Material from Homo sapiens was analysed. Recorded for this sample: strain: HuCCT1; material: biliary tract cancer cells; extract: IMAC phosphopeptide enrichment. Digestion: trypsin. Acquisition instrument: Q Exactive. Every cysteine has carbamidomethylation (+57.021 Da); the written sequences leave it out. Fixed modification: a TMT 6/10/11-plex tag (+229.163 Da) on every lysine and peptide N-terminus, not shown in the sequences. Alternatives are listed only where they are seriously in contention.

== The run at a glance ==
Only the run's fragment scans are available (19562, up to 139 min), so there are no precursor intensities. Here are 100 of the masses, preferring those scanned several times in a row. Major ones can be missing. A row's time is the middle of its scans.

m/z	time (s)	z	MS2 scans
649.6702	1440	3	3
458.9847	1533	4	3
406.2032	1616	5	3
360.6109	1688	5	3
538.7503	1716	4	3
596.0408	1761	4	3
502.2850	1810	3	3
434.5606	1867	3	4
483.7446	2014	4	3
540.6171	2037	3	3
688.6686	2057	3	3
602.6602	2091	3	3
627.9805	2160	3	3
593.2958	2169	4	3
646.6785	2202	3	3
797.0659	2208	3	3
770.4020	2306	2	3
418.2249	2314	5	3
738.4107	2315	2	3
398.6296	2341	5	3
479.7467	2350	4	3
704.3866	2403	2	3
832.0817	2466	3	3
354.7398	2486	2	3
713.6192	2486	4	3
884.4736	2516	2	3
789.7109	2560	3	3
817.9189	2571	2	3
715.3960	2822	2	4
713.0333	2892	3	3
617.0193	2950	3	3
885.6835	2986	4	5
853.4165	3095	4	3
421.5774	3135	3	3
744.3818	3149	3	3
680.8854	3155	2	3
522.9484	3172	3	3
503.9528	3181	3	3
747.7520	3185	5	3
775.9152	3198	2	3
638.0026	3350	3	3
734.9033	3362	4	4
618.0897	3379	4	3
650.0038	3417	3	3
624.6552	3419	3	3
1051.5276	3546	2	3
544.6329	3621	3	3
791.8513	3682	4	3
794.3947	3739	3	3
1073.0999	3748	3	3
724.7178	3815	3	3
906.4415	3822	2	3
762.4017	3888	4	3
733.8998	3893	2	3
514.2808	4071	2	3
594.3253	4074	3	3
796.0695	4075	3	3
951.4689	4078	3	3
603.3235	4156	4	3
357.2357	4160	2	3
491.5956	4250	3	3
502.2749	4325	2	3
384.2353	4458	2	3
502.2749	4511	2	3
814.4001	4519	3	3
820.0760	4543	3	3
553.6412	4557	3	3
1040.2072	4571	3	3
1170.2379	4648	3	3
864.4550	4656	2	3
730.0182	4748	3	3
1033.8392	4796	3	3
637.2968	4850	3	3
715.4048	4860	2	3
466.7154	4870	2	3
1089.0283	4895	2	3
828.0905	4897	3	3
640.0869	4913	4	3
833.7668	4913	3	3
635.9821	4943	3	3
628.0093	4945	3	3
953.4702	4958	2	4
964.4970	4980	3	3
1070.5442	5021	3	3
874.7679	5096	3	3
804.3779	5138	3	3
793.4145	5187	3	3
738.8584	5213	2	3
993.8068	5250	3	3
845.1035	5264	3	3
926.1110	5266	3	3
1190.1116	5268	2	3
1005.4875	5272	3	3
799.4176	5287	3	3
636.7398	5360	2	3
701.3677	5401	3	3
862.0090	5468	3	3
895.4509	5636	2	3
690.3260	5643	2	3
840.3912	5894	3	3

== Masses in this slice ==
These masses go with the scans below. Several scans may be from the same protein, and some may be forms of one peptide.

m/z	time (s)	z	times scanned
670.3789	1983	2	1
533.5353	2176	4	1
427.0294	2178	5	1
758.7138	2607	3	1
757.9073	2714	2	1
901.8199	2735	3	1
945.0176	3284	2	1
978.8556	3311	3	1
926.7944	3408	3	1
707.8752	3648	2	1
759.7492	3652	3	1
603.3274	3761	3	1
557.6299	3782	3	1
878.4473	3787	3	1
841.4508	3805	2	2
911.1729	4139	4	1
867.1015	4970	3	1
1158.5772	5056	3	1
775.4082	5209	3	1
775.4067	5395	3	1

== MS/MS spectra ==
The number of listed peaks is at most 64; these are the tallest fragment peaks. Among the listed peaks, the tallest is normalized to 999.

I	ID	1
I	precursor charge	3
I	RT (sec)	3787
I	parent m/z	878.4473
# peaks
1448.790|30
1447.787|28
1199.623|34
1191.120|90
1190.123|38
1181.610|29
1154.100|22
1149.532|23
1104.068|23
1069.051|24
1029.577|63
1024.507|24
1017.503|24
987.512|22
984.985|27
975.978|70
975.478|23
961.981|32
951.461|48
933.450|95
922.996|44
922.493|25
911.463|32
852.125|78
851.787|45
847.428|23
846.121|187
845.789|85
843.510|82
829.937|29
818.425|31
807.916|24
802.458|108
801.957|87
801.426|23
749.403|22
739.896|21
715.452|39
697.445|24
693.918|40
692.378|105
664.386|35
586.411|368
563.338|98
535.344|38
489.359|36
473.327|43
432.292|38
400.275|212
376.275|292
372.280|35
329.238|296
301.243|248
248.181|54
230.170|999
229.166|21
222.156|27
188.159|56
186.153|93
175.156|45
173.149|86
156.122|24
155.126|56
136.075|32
Putative IDs: {"VAYEGS[Phospho]DSEKGEGAEPLK": "75%", "VAYEGSDS[Phospho]EKGEGAEPLK": "20%"}
Localization is not certain.
Protein: Endonuclease III-like protein 1 (NTHL1, P78549)
Matched peaks under the best match:
376.28,y1
489.36,y2
586.41,y3
715.45,y4
843.51,y6
1029.58,y8
693.92,y9++
801.96,y11++
329.24,b1
400.28,b2
563.34,b3
692.38,b4
749.40,b5
697.45,y4-H2O
922.49,y14-H3PO4++
1104.07,y17-H3PO4++
818.43,b6-H3PO4
933.45,b7-H3PO4
1149.53,b9-H3PO4
975.48,b15-H3PO4++
301.24,a1
372.28,a2
535.34,a3
664.39,a4
845.79,p-H3PO4+++
136.08,imm Y
230.17,cleaved tag
802.46,y11++ M+1
846.12,p-H3PO4+++ M+1
923.00,y14-H3PO4++ M+1

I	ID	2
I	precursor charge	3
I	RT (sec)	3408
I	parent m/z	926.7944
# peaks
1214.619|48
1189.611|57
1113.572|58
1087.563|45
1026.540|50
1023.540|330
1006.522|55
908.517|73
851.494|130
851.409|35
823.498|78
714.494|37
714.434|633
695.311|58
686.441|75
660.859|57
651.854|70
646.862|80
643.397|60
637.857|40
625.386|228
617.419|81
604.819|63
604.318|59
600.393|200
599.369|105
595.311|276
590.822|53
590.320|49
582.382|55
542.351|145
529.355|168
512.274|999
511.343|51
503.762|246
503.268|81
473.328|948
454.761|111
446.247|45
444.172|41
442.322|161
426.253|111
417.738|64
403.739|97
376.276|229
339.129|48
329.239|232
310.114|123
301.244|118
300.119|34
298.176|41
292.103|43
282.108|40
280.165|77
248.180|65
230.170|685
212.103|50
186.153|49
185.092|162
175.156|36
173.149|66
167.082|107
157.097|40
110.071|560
Putative IDs: {"VLSANHGDPSIQTSGSEQTS[Phospho]PK": "98%"}
Protein: Protein bicaudal C homolog 1 (BICC1, Q9H694)
Matched peaks:
376.28,y1
473.33,y2
329.24,b1
442.32,b2
529.36,b3
600.39,b4
714.43,b5
851.49,b6
426.25,b6++
908.52,b7
454.76,b7++
1023.54,b8
512.27,b8++
604.32,b10++
660.86,b11++
542.35,y3-H3PO4
643.40,y4-H3PO4
511.34,b3-H2O
582.38,b4-H2O
417.74,b6-NH3++
446.25,b7-NH3++
1006.52,b8-NH3
503.27,b8-H2O++
503.76,b8-NH3++
1189.61,b10-H2O
595.31,b10-H2O++
651.85,b11-H2O++
301.24,a1
686.44,a5
823.50,a6
157.10,int PS-CO
167.08,int PS-H2O
185.09,int PS
280.17,int PSI-H2O
282.11,int DPS-H2O
298.18,int PSI
300.12,int DPS
310.11,int HGD
110.07,imm H
230.17,cleaved tag
604.82,b10++ M+1

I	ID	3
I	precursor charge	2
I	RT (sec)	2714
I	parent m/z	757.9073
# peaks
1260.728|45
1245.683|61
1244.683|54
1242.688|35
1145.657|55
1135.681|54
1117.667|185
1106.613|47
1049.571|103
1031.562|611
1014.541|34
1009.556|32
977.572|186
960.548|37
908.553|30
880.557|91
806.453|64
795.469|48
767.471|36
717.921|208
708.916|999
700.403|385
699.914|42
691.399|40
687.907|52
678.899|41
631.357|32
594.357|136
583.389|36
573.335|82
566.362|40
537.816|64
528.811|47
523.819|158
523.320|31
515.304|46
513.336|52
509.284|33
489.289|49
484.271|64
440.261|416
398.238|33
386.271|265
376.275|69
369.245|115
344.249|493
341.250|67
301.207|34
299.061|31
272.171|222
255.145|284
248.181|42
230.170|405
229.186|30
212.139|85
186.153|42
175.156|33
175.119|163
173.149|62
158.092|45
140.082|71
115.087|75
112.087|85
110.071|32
Putative IDs: {"RPGAPSLS[Phospho]PAPR": "99%"}
Protein: DDB1- and CUL4-associated factor 10 (DCAF10, Q5QP82)
Matched peaks:
175.12,y1
272.17,y2
440.26,y4
386.27,b1
795.47,b6
398.24,b6++
908.55,b7
158.09,y1-NH3
255.15,y2-NH3
509.28,y5-H3PO4
806.45,y8-H3PO4
1031.56,y11-H3PO4
523.32,b3-NH3
594.36,b4-NH3
977.57,b8-H3PO4
489.29,b8-H3PO4++
537.82,b9-H3PO4++
1145.66,b10-H3PO4
573.34,b10-H3PO4++
767.47,a6
880.56,a7
708.92,p-H3PO4++
112.09,imm R-NH3
230.17,cleaved tag

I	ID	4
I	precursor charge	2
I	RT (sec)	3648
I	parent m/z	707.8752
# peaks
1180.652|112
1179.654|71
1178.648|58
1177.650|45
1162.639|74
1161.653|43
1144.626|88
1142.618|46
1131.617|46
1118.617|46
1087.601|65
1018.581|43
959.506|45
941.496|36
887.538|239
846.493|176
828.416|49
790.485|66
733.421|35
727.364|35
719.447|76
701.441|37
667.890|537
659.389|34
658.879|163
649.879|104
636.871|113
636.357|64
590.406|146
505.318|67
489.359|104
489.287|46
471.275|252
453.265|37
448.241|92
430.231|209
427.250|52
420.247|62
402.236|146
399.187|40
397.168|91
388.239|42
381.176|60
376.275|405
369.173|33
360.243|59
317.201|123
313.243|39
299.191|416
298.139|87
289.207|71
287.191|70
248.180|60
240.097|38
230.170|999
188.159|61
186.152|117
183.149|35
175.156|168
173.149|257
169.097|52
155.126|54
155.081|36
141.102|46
Putative IDs: {"S[Phospho]MPAETIK": "99%"}
Protein: Protein bicaudal C homolog 1 (BICC1, Q9H694)
Matched peaks:
376.28,y1
489.36,y2
590.41,y3
719.45,y4
790.49,y5
887.54,y6
1018.58,y7
397.17,b1
701.44,y4-H2O
430.23,b2-H3PO4
727.36,b5-H3PO4
828.42,b6-H3PO4
941.50,b7-H3PO4
369.17,a1
658.88,p-H3PO4++
298.14,int PAE
399.19,int PAET
230.17,cleaved tag

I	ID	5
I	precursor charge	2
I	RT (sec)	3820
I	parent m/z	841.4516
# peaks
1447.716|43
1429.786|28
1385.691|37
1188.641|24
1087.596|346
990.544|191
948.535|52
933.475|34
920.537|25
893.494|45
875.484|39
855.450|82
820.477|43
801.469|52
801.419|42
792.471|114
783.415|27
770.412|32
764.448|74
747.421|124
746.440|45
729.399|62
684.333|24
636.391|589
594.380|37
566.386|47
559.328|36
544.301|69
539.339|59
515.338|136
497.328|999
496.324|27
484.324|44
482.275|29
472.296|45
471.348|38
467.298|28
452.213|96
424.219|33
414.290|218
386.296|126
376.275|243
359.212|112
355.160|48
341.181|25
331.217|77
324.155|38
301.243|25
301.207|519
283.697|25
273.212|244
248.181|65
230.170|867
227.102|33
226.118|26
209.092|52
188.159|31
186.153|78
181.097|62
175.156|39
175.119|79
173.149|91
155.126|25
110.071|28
Putative IDs: {"ELSGS[Phospho]GLERLRR": "50%", "anything else": "50%"}
Protein: Conserved oligomeric Golgi complex subunit 8 (COG8, Q96MW5), if the peptide is right
Matched peaks:
175.12,y1
331.22,y2
359.21,b1
472.30,b2
559.33,b3
230.17,cleaved tag

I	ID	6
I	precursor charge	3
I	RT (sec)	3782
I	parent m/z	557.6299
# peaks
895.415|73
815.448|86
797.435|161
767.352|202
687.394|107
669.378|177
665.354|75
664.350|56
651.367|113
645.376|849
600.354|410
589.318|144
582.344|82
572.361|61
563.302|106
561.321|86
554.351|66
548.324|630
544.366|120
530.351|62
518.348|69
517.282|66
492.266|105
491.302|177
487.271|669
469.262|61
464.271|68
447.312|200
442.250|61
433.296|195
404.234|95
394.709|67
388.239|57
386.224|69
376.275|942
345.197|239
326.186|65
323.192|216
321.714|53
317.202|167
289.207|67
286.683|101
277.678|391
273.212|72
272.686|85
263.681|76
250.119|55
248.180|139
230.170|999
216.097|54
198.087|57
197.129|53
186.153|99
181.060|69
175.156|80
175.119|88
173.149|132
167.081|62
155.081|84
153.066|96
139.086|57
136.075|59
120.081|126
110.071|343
Putative IDs: {"SST[Phospho]LSQLPGDK": "60%", "SSTLS[Phospho]QLPGDK": "35%"}
Localization is not certain.
Protein: C-Jun-amino-terminal kinase-interacting protein 4 (SPAG9, O60271)
Matched peaks under the best match:
376.28,y1
491.30,y2
548.32,y3
645.38,y4
323.19,y4++
317.20,b1
404.23,b2
386.22,b2-H2O
600.35,b4-H3PO4
767.35,b5-H2O
815.45,b6-H3PO4
895.42,b6-H2O
289.21,a1
155.08,int PG
198.09,int SQ-H2O
216.10,int SQ
230.17,cleaved tag

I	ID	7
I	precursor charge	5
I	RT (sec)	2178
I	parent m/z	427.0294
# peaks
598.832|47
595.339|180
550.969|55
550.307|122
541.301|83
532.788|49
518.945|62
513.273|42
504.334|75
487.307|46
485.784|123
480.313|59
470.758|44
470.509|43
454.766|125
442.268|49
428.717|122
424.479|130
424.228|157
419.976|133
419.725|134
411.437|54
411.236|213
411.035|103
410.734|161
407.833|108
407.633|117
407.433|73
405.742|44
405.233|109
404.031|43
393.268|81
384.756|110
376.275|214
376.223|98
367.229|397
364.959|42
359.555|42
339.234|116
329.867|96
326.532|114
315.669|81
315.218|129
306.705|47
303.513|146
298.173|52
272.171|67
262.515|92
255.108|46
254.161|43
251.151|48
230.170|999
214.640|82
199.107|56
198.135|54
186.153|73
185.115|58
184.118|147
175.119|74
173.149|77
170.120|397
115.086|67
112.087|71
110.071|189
Putative IDs: {"HLDRS[Phospho]PESDRPRK": "85%", "HLDRSPES[Phospho]DRPRK": "15%"}
Localization is not certain.
Protein: RNA-binding protein 15 (RBM15, Q96T37)
Matched peaks under the best match:
376.28,y1
315.22,y3++
393.27,y4++
262.52,y4+++
329.87,y6+++
405.23,y8+++
367.23,b1
184.12,b1++
480.31,b2
595.34,b3
298.17,b3++
376.22,b4++
251.15,b4+++
306.71,y3-NH3++
384.76,y4-NH3++
442.27,y5-NH3++
485.78,y6-NH3++
550.31,y7-NH3++
598.83,y8-NH3++
410.73,b5-H3PO4++
339.23,a1
407.43,p-H3PO4^5
110.07,imm H
112.09,imm R-NH3
230.17,cleaved tag
407.63,p-H3PO4^5 M+1
407.83,p-H3PO4^5 M+2

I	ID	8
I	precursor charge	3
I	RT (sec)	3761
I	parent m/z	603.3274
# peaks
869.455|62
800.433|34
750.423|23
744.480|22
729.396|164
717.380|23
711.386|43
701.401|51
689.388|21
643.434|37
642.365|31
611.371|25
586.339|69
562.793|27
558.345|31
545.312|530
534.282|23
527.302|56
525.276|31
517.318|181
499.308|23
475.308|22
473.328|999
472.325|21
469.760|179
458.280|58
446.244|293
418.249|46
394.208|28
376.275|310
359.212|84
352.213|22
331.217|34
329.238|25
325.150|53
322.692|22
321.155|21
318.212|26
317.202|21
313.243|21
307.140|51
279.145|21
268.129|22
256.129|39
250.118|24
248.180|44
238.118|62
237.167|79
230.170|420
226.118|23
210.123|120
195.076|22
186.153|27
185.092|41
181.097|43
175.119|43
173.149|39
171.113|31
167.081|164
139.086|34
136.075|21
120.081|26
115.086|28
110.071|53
Putative IDs: {"ESVPSAS[Phospho]PTGIPK": "98%"}
Protein: Intermembrane lipid transfer protein VPS13D (VPS13D, Q5THJ4)
Matched peaks:
376.28,y1
473.33,y2
237.17,y2++
643.43,y4
744.48,y5
359.21,b1
446.24,b2
545.31,b3
642.37,b4
729.40,b5
800.43,b6
527.30,b3-H2O
711.39,b5-H2O
869.46,b7-H3PO4
331.22,a1
418.25,a2
517.32,a3
701.40,a5
167.08,int PS-H2O
171.11,int GI
185.09,int PS
238.12,int PSA-H2O
256.13,int PSA
230.17,cleaved tag

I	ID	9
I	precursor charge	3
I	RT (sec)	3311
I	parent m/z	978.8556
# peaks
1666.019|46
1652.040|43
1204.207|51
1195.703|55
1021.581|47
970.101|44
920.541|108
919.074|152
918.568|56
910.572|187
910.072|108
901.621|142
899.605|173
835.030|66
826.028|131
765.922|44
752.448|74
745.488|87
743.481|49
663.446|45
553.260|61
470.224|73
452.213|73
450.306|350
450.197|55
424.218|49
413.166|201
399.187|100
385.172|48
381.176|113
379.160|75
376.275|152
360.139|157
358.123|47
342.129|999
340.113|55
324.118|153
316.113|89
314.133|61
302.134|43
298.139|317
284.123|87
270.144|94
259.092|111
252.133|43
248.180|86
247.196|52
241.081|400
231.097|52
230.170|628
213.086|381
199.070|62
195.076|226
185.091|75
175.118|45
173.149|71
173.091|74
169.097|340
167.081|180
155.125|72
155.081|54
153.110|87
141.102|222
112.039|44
Putative IDs: no confident match

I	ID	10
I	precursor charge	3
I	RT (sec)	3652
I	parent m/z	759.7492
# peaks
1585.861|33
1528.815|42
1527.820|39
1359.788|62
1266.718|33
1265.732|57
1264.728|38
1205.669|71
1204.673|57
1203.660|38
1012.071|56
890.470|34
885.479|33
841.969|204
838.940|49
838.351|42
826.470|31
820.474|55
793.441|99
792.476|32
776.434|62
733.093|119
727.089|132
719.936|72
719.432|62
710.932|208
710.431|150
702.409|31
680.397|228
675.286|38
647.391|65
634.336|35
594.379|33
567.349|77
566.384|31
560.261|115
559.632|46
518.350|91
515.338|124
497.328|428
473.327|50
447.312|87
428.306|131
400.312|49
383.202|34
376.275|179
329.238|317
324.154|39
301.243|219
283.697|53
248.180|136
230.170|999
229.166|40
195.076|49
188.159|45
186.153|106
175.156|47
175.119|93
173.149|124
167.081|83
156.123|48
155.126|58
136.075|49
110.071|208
Putative IDs: {"VVS[Phospho]PPEPEKEEAAK": "99%"}
Protein: Cell cycle and apoptosis regulator protein 2 (CCAR2, Q8N163)
Matched peaks:
376.28,y1
447.31,y2
518.35,y3
647.39,y4
776.43,y5
567.35,y6++
1359.79,y8
680.40,y8++
793.44,y10++
841.97,y11++
329.24,b1
428.31,b2
497.33,b3-H3PO4
594.38,b4-H3PO4
820.47,b6-H3PO4
301.24,a1
400.31,a2
727.09,p-H3PO4+++
324.15,int PPE
230.17,cleaved tag

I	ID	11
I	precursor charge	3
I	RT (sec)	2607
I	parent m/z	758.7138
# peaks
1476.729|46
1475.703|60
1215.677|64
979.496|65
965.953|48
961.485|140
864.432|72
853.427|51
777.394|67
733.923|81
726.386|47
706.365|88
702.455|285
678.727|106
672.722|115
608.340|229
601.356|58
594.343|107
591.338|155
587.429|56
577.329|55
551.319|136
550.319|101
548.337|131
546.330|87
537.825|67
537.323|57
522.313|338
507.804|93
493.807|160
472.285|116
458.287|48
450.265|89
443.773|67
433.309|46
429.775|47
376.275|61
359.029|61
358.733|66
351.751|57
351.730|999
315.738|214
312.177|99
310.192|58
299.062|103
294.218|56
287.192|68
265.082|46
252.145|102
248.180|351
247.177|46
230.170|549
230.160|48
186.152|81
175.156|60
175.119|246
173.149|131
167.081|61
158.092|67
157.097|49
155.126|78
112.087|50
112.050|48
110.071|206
Putative IDs: {"KDPSGASNPSADS[Phospho]PLHR": "99%"}
Protein: Hepatocyte nuclear factor 3-alpha (FOXA1, P55317)
Matched peaks:
175.12,y1
312.18,y2
522.31,y4
587.43,b1
294.22,b1++
702.46,b2
351.73,b2++
443.77,b4++
472.29,b5++
507.80,b6++
551.32,b7++
1215.68,b8
608.34,b8++
158.09,y1-NH3
591.34,y5-H3PO4
706.37,y6-H3PO4
777.39,y7-H3PO4
864.43,y8-H3PO4
961.49,y9-H3PO4
110.07,imm H
112.09,imm R-NH3
230.17,cleaved tag

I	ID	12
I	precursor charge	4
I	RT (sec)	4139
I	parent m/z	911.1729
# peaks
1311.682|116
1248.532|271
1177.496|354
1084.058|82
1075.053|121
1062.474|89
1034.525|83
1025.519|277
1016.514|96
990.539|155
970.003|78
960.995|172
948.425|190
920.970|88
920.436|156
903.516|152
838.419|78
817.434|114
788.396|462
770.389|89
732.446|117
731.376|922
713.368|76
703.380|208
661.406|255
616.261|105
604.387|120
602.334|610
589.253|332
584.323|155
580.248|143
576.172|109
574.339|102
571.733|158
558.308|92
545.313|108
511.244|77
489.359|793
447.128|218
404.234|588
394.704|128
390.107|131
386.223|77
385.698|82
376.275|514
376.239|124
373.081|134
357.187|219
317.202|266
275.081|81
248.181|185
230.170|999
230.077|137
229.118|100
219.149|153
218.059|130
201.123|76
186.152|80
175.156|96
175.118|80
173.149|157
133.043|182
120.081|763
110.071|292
Putative IDs: {"SSPTEGCNDAFVEVGMPRS[Phospho]PSHSGNAGDLK": "95%"}
Protein: Protein bicaudal C homolog 1 (BICC1, Q9H694)
Matched peaks:
376.28,y1
489.36,y2
604.39,y3
661.41,y4
732.45,y5
903.52,y7
990.54,y8
1311.68,y11
317.20,b1
404.23,b2
602.33,b4
731.38,b5
788.40,b6
948.43,b7
1062.47,b8
1177.50,b9
1248.53,b10
817.43,y14-H3PO4++
961.00,y17-H3PO4++
1025.52,y18-H3PO4++
1075.05,y19-H3PO4++
386.22,b2-H2O
584.32,b4-H2O
713.37,b5-H2O
770.39,b6-H2O
376.24,a2
574.34,a4
703.38,a5
920.44,a7
201.12,int VE-CO
218.06,int GC
229.12,int VE
230.08,int ND
275.08,int CN
390.11,int CND
447.13,int GCND
580.25,int PSHSGN
110.07,imm H
120.08,imm F
133.04,imm C(cam)
230.17,cleaved tag

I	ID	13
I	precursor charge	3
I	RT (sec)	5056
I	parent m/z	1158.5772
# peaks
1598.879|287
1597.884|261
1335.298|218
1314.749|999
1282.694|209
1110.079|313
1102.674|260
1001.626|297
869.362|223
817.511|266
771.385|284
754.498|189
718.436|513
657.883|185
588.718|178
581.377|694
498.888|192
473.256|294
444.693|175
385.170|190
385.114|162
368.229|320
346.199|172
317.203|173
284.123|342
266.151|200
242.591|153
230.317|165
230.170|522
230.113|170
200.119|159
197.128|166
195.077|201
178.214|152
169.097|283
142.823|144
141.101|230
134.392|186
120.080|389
Putative IDs: {"SSS[Phospho]SQTLTQFDSNIAPADPDTAIVHPVPIR": "40%", "SSSS[Phospho]QTLTQFDSNIAPADPDTAIVHPVPIR": "20%", "SS[Phospho]SSQTLTQFDSNIAPADPDTAIVHPVPIR": "20%", "anything else": "20%"}
Localization is not certain.
Protein: RalBP1-associated Eps domain-containing protein 1 (REPS1, Q96D71)
Matched peaks under the best match:
581.38,y5
718.44,y6
817.51,y7
1001.63,y9
1102.67,y10
1314.75,y12
657.88,y12++
1597.88,y15
317.20,b1
368.23,y3-NH3
473.26,b3-H3PO4
869.36,b6-H2O
141.10,int AP-CO
169.10,int AP
197.13,int PV
230.11,int QT
284.12,int PAD
385.17,int PDTA
120.08,imm F
230.17,cleaved tag
1598.88,y15 M+1

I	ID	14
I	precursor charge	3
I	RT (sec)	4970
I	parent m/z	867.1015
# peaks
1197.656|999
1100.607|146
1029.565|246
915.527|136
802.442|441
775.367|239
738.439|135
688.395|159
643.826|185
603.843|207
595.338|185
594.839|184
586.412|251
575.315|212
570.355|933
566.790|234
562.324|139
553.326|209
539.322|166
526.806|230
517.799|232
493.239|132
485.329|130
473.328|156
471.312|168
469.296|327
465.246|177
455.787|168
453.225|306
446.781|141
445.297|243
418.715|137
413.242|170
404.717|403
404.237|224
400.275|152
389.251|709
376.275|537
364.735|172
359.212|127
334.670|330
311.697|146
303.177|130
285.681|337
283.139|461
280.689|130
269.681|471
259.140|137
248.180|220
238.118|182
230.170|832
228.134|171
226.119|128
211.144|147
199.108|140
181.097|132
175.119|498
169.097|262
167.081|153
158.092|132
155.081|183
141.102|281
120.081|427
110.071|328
Putative IDs: {"TRT[Phospho]PASINAT[Phospho]PANINLADLTR": "65%", "T[Phospho]RTPASINAT[Phospho]PANINLADLTR": "30%"}
Localization is not certain.
Protein: Transcription elongation factor SPT6 (SUPT6H, Q7KZ85)
Matched peaks under the best match:
175.12,y1
389.25,y3
575.32,y5
688.40,y6
802.44,y7
915.53,y8
1029.57,y9
1100.61,y10
1197.66,y11
334.67,b3++
418.72,b5++
158.09,y1-NH3
259.14,y2-NH3
570.36,b3-H3PO4
285.68,b3-H3PO4++
738.44,b5-H3PO4
413.24,b6-H3PO4++
453.23,b6-H2O++
526.81,b8-H3PO4++
566.79,b8-H2O++
562.32,b9-H3PO4++
141.10,int PA-CO
169.10,int PA
228.13,int IN
283.14,int PAN
230.17,cleaved tag

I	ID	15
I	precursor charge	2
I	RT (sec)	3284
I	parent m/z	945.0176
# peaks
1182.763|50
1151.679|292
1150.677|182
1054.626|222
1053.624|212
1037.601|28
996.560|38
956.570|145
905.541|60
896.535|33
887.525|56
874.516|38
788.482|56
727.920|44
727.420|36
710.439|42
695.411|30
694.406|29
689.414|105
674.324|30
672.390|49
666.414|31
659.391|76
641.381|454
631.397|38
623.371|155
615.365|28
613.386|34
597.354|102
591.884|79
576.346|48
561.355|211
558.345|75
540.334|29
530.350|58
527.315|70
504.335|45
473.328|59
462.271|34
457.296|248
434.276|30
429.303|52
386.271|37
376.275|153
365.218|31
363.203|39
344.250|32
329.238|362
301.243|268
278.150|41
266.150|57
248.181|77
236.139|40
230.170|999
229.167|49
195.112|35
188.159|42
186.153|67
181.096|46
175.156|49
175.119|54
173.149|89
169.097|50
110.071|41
Putative IDs: {"VQTT[Phospho]PPPAVQGQK": "99%"}
Protein: AP2-associated protein kinase 1 (AAK1, Q2M2I8)
Matched peaks:
376.28,y1
504.34,y2
561.36,y3
689.41,y4
788.48,y5
956.57,y7
1053.62,y8
527.32,y8++
1150.68,y9
329.24,b1
457.30,b2
558.35,b3
672.39,y4-NH3
540.33,b3-H2O
641.38,b4-H3PO4
301.24,a1
429.30,a2
530.35,a3
169.10,int PA
195.11,int PP
266.15,int PPA
363.20,int PPPA
365.22,int PPAV
462.27,int PPPAV
230.17,cleaved tag
1054.63,y8 M+1

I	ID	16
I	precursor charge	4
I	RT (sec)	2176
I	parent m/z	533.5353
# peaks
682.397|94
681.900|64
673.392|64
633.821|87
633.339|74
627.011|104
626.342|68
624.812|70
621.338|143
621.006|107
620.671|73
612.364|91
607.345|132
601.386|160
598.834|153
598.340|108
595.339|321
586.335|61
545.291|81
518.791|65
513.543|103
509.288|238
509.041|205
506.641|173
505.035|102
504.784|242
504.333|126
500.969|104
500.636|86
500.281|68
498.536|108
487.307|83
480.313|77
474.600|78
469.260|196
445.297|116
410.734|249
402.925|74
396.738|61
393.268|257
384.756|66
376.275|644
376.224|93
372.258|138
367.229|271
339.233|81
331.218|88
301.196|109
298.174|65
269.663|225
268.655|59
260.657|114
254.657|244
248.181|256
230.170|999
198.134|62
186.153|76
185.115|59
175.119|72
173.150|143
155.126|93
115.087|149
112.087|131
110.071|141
Same neutral mass as scan 7, in a different charge state and at about the same time. Recurring here: that scan's b1, b2, b3, b3++, b4++, y1 and y4++.
Putative IDs: {"HLDRS[Phospho]PESDRPRK": "98%"}
Protein: RNA-binding protein 15 (RBM15, Q96T37)
Matched peaks:
376.28,y1
393.27,y4++
607.35,y8++
367.23,b1
480.31,b2
595.34,b3
298.17,b3++
376.22,b4++
384.76,y4-NH3++
598.34,y8-H2O++
598.83,y8-NH3++
410.73,b5-H3PO4++
624.81,b9-H3PO4++
339.23,a1
509.04,p-H3PO4++++
110.07,imm H
112.09,imm R-NH3
230.17,cleaved tag
509.29,p-H3PO4++++ M+1

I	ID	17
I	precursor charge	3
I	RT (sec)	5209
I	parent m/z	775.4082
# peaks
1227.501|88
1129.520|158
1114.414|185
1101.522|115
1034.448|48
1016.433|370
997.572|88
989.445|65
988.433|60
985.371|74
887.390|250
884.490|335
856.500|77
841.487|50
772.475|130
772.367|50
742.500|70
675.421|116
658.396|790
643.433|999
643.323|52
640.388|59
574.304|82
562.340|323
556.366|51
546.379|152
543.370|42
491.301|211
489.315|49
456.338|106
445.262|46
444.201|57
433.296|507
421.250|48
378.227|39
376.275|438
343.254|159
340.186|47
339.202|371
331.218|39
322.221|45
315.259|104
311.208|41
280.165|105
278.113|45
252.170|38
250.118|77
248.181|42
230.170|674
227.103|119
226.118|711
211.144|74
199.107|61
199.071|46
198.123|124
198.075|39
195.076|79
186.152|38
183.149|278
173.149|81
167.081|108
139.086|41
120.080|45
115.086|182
Putative IDs: {"LLSDPELSATES[Phospho]PLADK": "95%"}
Protein: Protein bicaudal C homolog 1 (BICC1, Q9H694)
Matched peaks:
376.28,y1
491.30,y2
562.34,y3
675.42,y4
772.48,y5
343.25,b1
456.34,b2
543.37,b3
658.40,b4
884.49,b6
997.57,b7
378.23,y5-NH3++
421.25,y6-H3PO4++
640.39,b4-H2O
315.26,a1
856.50,a6
340.19,int PEL
230.17,cleaved tag

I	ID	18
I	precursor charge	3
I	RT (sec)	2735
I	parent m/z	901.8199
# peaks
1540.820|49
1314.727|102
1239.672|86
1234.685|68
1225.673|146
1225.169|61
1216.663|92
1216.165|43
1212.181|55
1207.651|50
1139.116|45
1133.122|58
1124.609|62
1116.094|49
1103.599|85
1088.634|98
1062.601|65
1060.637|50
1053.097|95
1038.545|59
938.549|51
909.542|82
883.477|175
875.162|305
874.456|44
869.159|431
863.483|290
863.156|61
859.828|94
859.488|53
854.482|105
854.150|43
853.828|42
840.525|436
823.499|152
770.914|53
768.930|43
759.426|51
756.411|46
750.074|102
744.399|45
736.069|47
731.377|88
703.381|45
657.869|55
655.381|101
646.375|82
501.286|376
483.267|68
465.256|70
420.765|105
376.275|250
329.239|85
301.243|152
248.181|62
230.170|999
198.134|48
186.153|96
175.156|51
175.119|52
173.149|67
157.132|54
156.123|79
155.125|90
Putative IDs: {"VGDTEKPEPERS[Phospho]PPNRK": "99%"}
Protein: Splicing factor C9orf78 (C9orf78, Q9NZ63)
Matched peaks:
376.28,y1
840.53,y5
420.77,y5++
329.24,b1
501.29,b3
731.38,b5
1088.63,b6
1314.73,b8
657.87,b8++
1540.82,b10
770.91,b10++
823.50,y5-NH3
909.54,y6-H3PO4
646.38,y9-H3PO4++
759.43,y11-H3PO4++
1053.10,y14-H3PO4++
1139.12,y16-H3PO4++
883.48,b12-H3PO4++
301.24,a1
703.38,a5
1060.64,a6
869.16,p-H3PO4+++
465.26,int PPNR
230.17,cleaved tag

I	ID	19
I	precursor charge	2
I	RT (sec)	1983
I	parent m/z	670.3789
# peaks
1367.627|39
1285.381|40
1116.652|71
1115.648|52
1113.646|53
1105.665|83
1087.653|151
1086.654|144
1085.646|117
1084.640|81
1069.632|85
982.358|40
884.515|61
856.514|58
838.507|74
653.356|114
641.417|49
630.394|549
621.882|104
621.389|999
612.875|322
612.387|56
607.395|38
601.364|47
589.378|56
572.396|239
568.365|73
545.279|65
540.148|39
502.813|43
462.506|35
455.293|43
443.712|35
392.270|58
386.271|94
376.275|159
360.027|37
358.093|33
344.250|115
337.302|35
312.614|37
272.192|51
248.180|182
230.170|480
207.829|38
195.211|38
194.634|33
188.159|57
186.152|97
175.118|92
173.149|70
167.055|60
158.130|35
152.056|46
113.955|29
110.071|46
Putative IDs: {"RSQS[Phospho]PVK": "85%", "anything else": "15%"}
Protein: PABIR family member 2 (PABIR2, Q7Z309)
Matched peaks:
376.28,y1
572.40,y3
386.27,b1
601.36,b3
641.42,y4-H3PO4
856.51,y6-H3PO4
455.29,b2-H2O
621.39,p-H3PO4++
230.17,cleaved tag

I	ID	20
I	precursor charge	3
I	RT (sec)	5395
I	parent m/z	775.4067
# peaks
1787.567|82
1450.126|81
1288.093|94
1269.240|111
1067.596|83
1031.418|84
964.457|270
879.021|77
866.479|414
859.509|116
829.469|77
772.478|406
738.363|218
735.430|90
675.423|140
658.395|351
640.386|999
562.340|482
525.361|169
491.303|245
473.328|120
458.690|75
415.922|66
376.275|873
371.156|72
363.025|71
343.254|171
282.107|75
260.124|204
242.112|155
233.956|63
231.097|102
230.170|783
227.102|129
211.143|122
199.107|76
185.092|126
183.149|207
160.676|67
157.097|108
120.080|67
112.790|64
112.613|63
The same precursor as scan 17, but 3 min later. A modification may sit on another residue here, which would move the fragments between the two sites. The peaks in common include scan 17's b1, y1, y2, y3, y4 and y5.
Putative IDs: {"LLS[Phospho]DPELSATESPLADK": "99%"}
Protein: Protein bicaudal C homolog 1 (BICC1, Q9H694)
Matched peaks:
376.28,y1
491.30,y2
562.34,y3
675.42,y4
772.48,y5
859.51,y6
343.25,b1
738.36,b4
964.46,b6
658.40,y4-NH3
525.36,b3-H3PO4
640.39,b4-H3PO4
866.48,b6-H3PO4
157.10,int SP-CO
183.15,int PL-CO
185.09,int SP
199.11,int PE-CO
211.14,int PL
227.10,int PE
231.10,int TE
242.11,int SAT-H2O
260.12,int SAT
230.17,cleaved tag

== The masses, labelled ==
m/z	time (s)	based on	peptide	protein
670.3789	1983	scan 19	RSQS[Phospho]PVK	PABIR2
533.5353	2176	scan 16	HLDRS[Phospho]PESDRPRK	RBM15
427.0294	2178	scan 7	HLDRS[Phospho]PESDRPRK (site uncertain)	RBM15
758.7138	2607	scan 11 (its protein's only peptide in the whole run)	KDPSGASNPSADS[Phospho]PLHR	FOXA1 (rests on one peptide)
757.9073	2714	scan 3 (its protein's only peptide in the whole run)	RPGAPSLS[Phospho]PAPR	DCAF10 (rests on one peptide)
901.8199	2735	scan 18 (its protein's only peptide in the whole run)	VGDTEKPEPERS[Phospho]PPNRK	C9orf78 (rests on one peptide)
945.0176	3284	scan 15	VQTT[Phospho]PPPAVQGQK	AAK1
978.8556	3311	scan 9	not assigned	-
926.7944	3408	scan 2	VLSANHGDPSIQTSGSEQTS[Phospho]PK	BICC1
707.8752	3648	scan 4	S[Phospho]MPAETIK	BICC1
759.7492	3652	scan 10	VVS[Phospho]PPEPEKEEAAK	CCAR2
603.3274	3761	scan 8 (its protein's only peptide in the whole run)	ESVPSAS[Phospho]PTGIPK	VPS13D (rests on one peptide)
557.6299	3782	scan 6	SST[Phospho]LSQLPGDK (site uncertain)	SPAG9
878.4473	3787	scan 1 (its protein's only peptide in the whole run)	VAYEGS[Phospho]DSEKGEGAEPLK (site uncertain)	NTHL1 (rests on one peptide)
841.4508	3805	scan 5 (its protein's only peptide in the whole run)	ELSGS[Phospho]GLERLRR (uncertain)	COG8, if the peptide is right (rests on one peptide)
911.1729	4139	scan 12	SSPTEGCNDAFVEVGMPRS[Phospho]PSHSGNAGDLK	BICC1
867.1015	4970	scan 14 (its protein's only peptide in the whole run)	TRT[Phospho]PASINAT[Phospho]PANINLADLTR (site uncertain)	SUPT6H (rests on one peptide)
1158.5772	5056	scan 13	SSS[Phospho]SQTLTQFDSNIAPADPDTAIVHPVPIR (site uncertain)	REPS1
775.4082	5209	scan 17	LLSDPELSATES[Phospho]PLADK	BICC1
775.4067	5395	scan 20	LLS[Phospho]DPELSATESPLADK	BICC1

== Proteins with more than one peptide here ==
- Scans 2, 4, 12, 17 and 20: 4 peptides of Protein bicaudal C homolog 1 (BICC1, Q9H694). These scans cover residues 593-644, 677-693 and 766-773 of its 974 residues.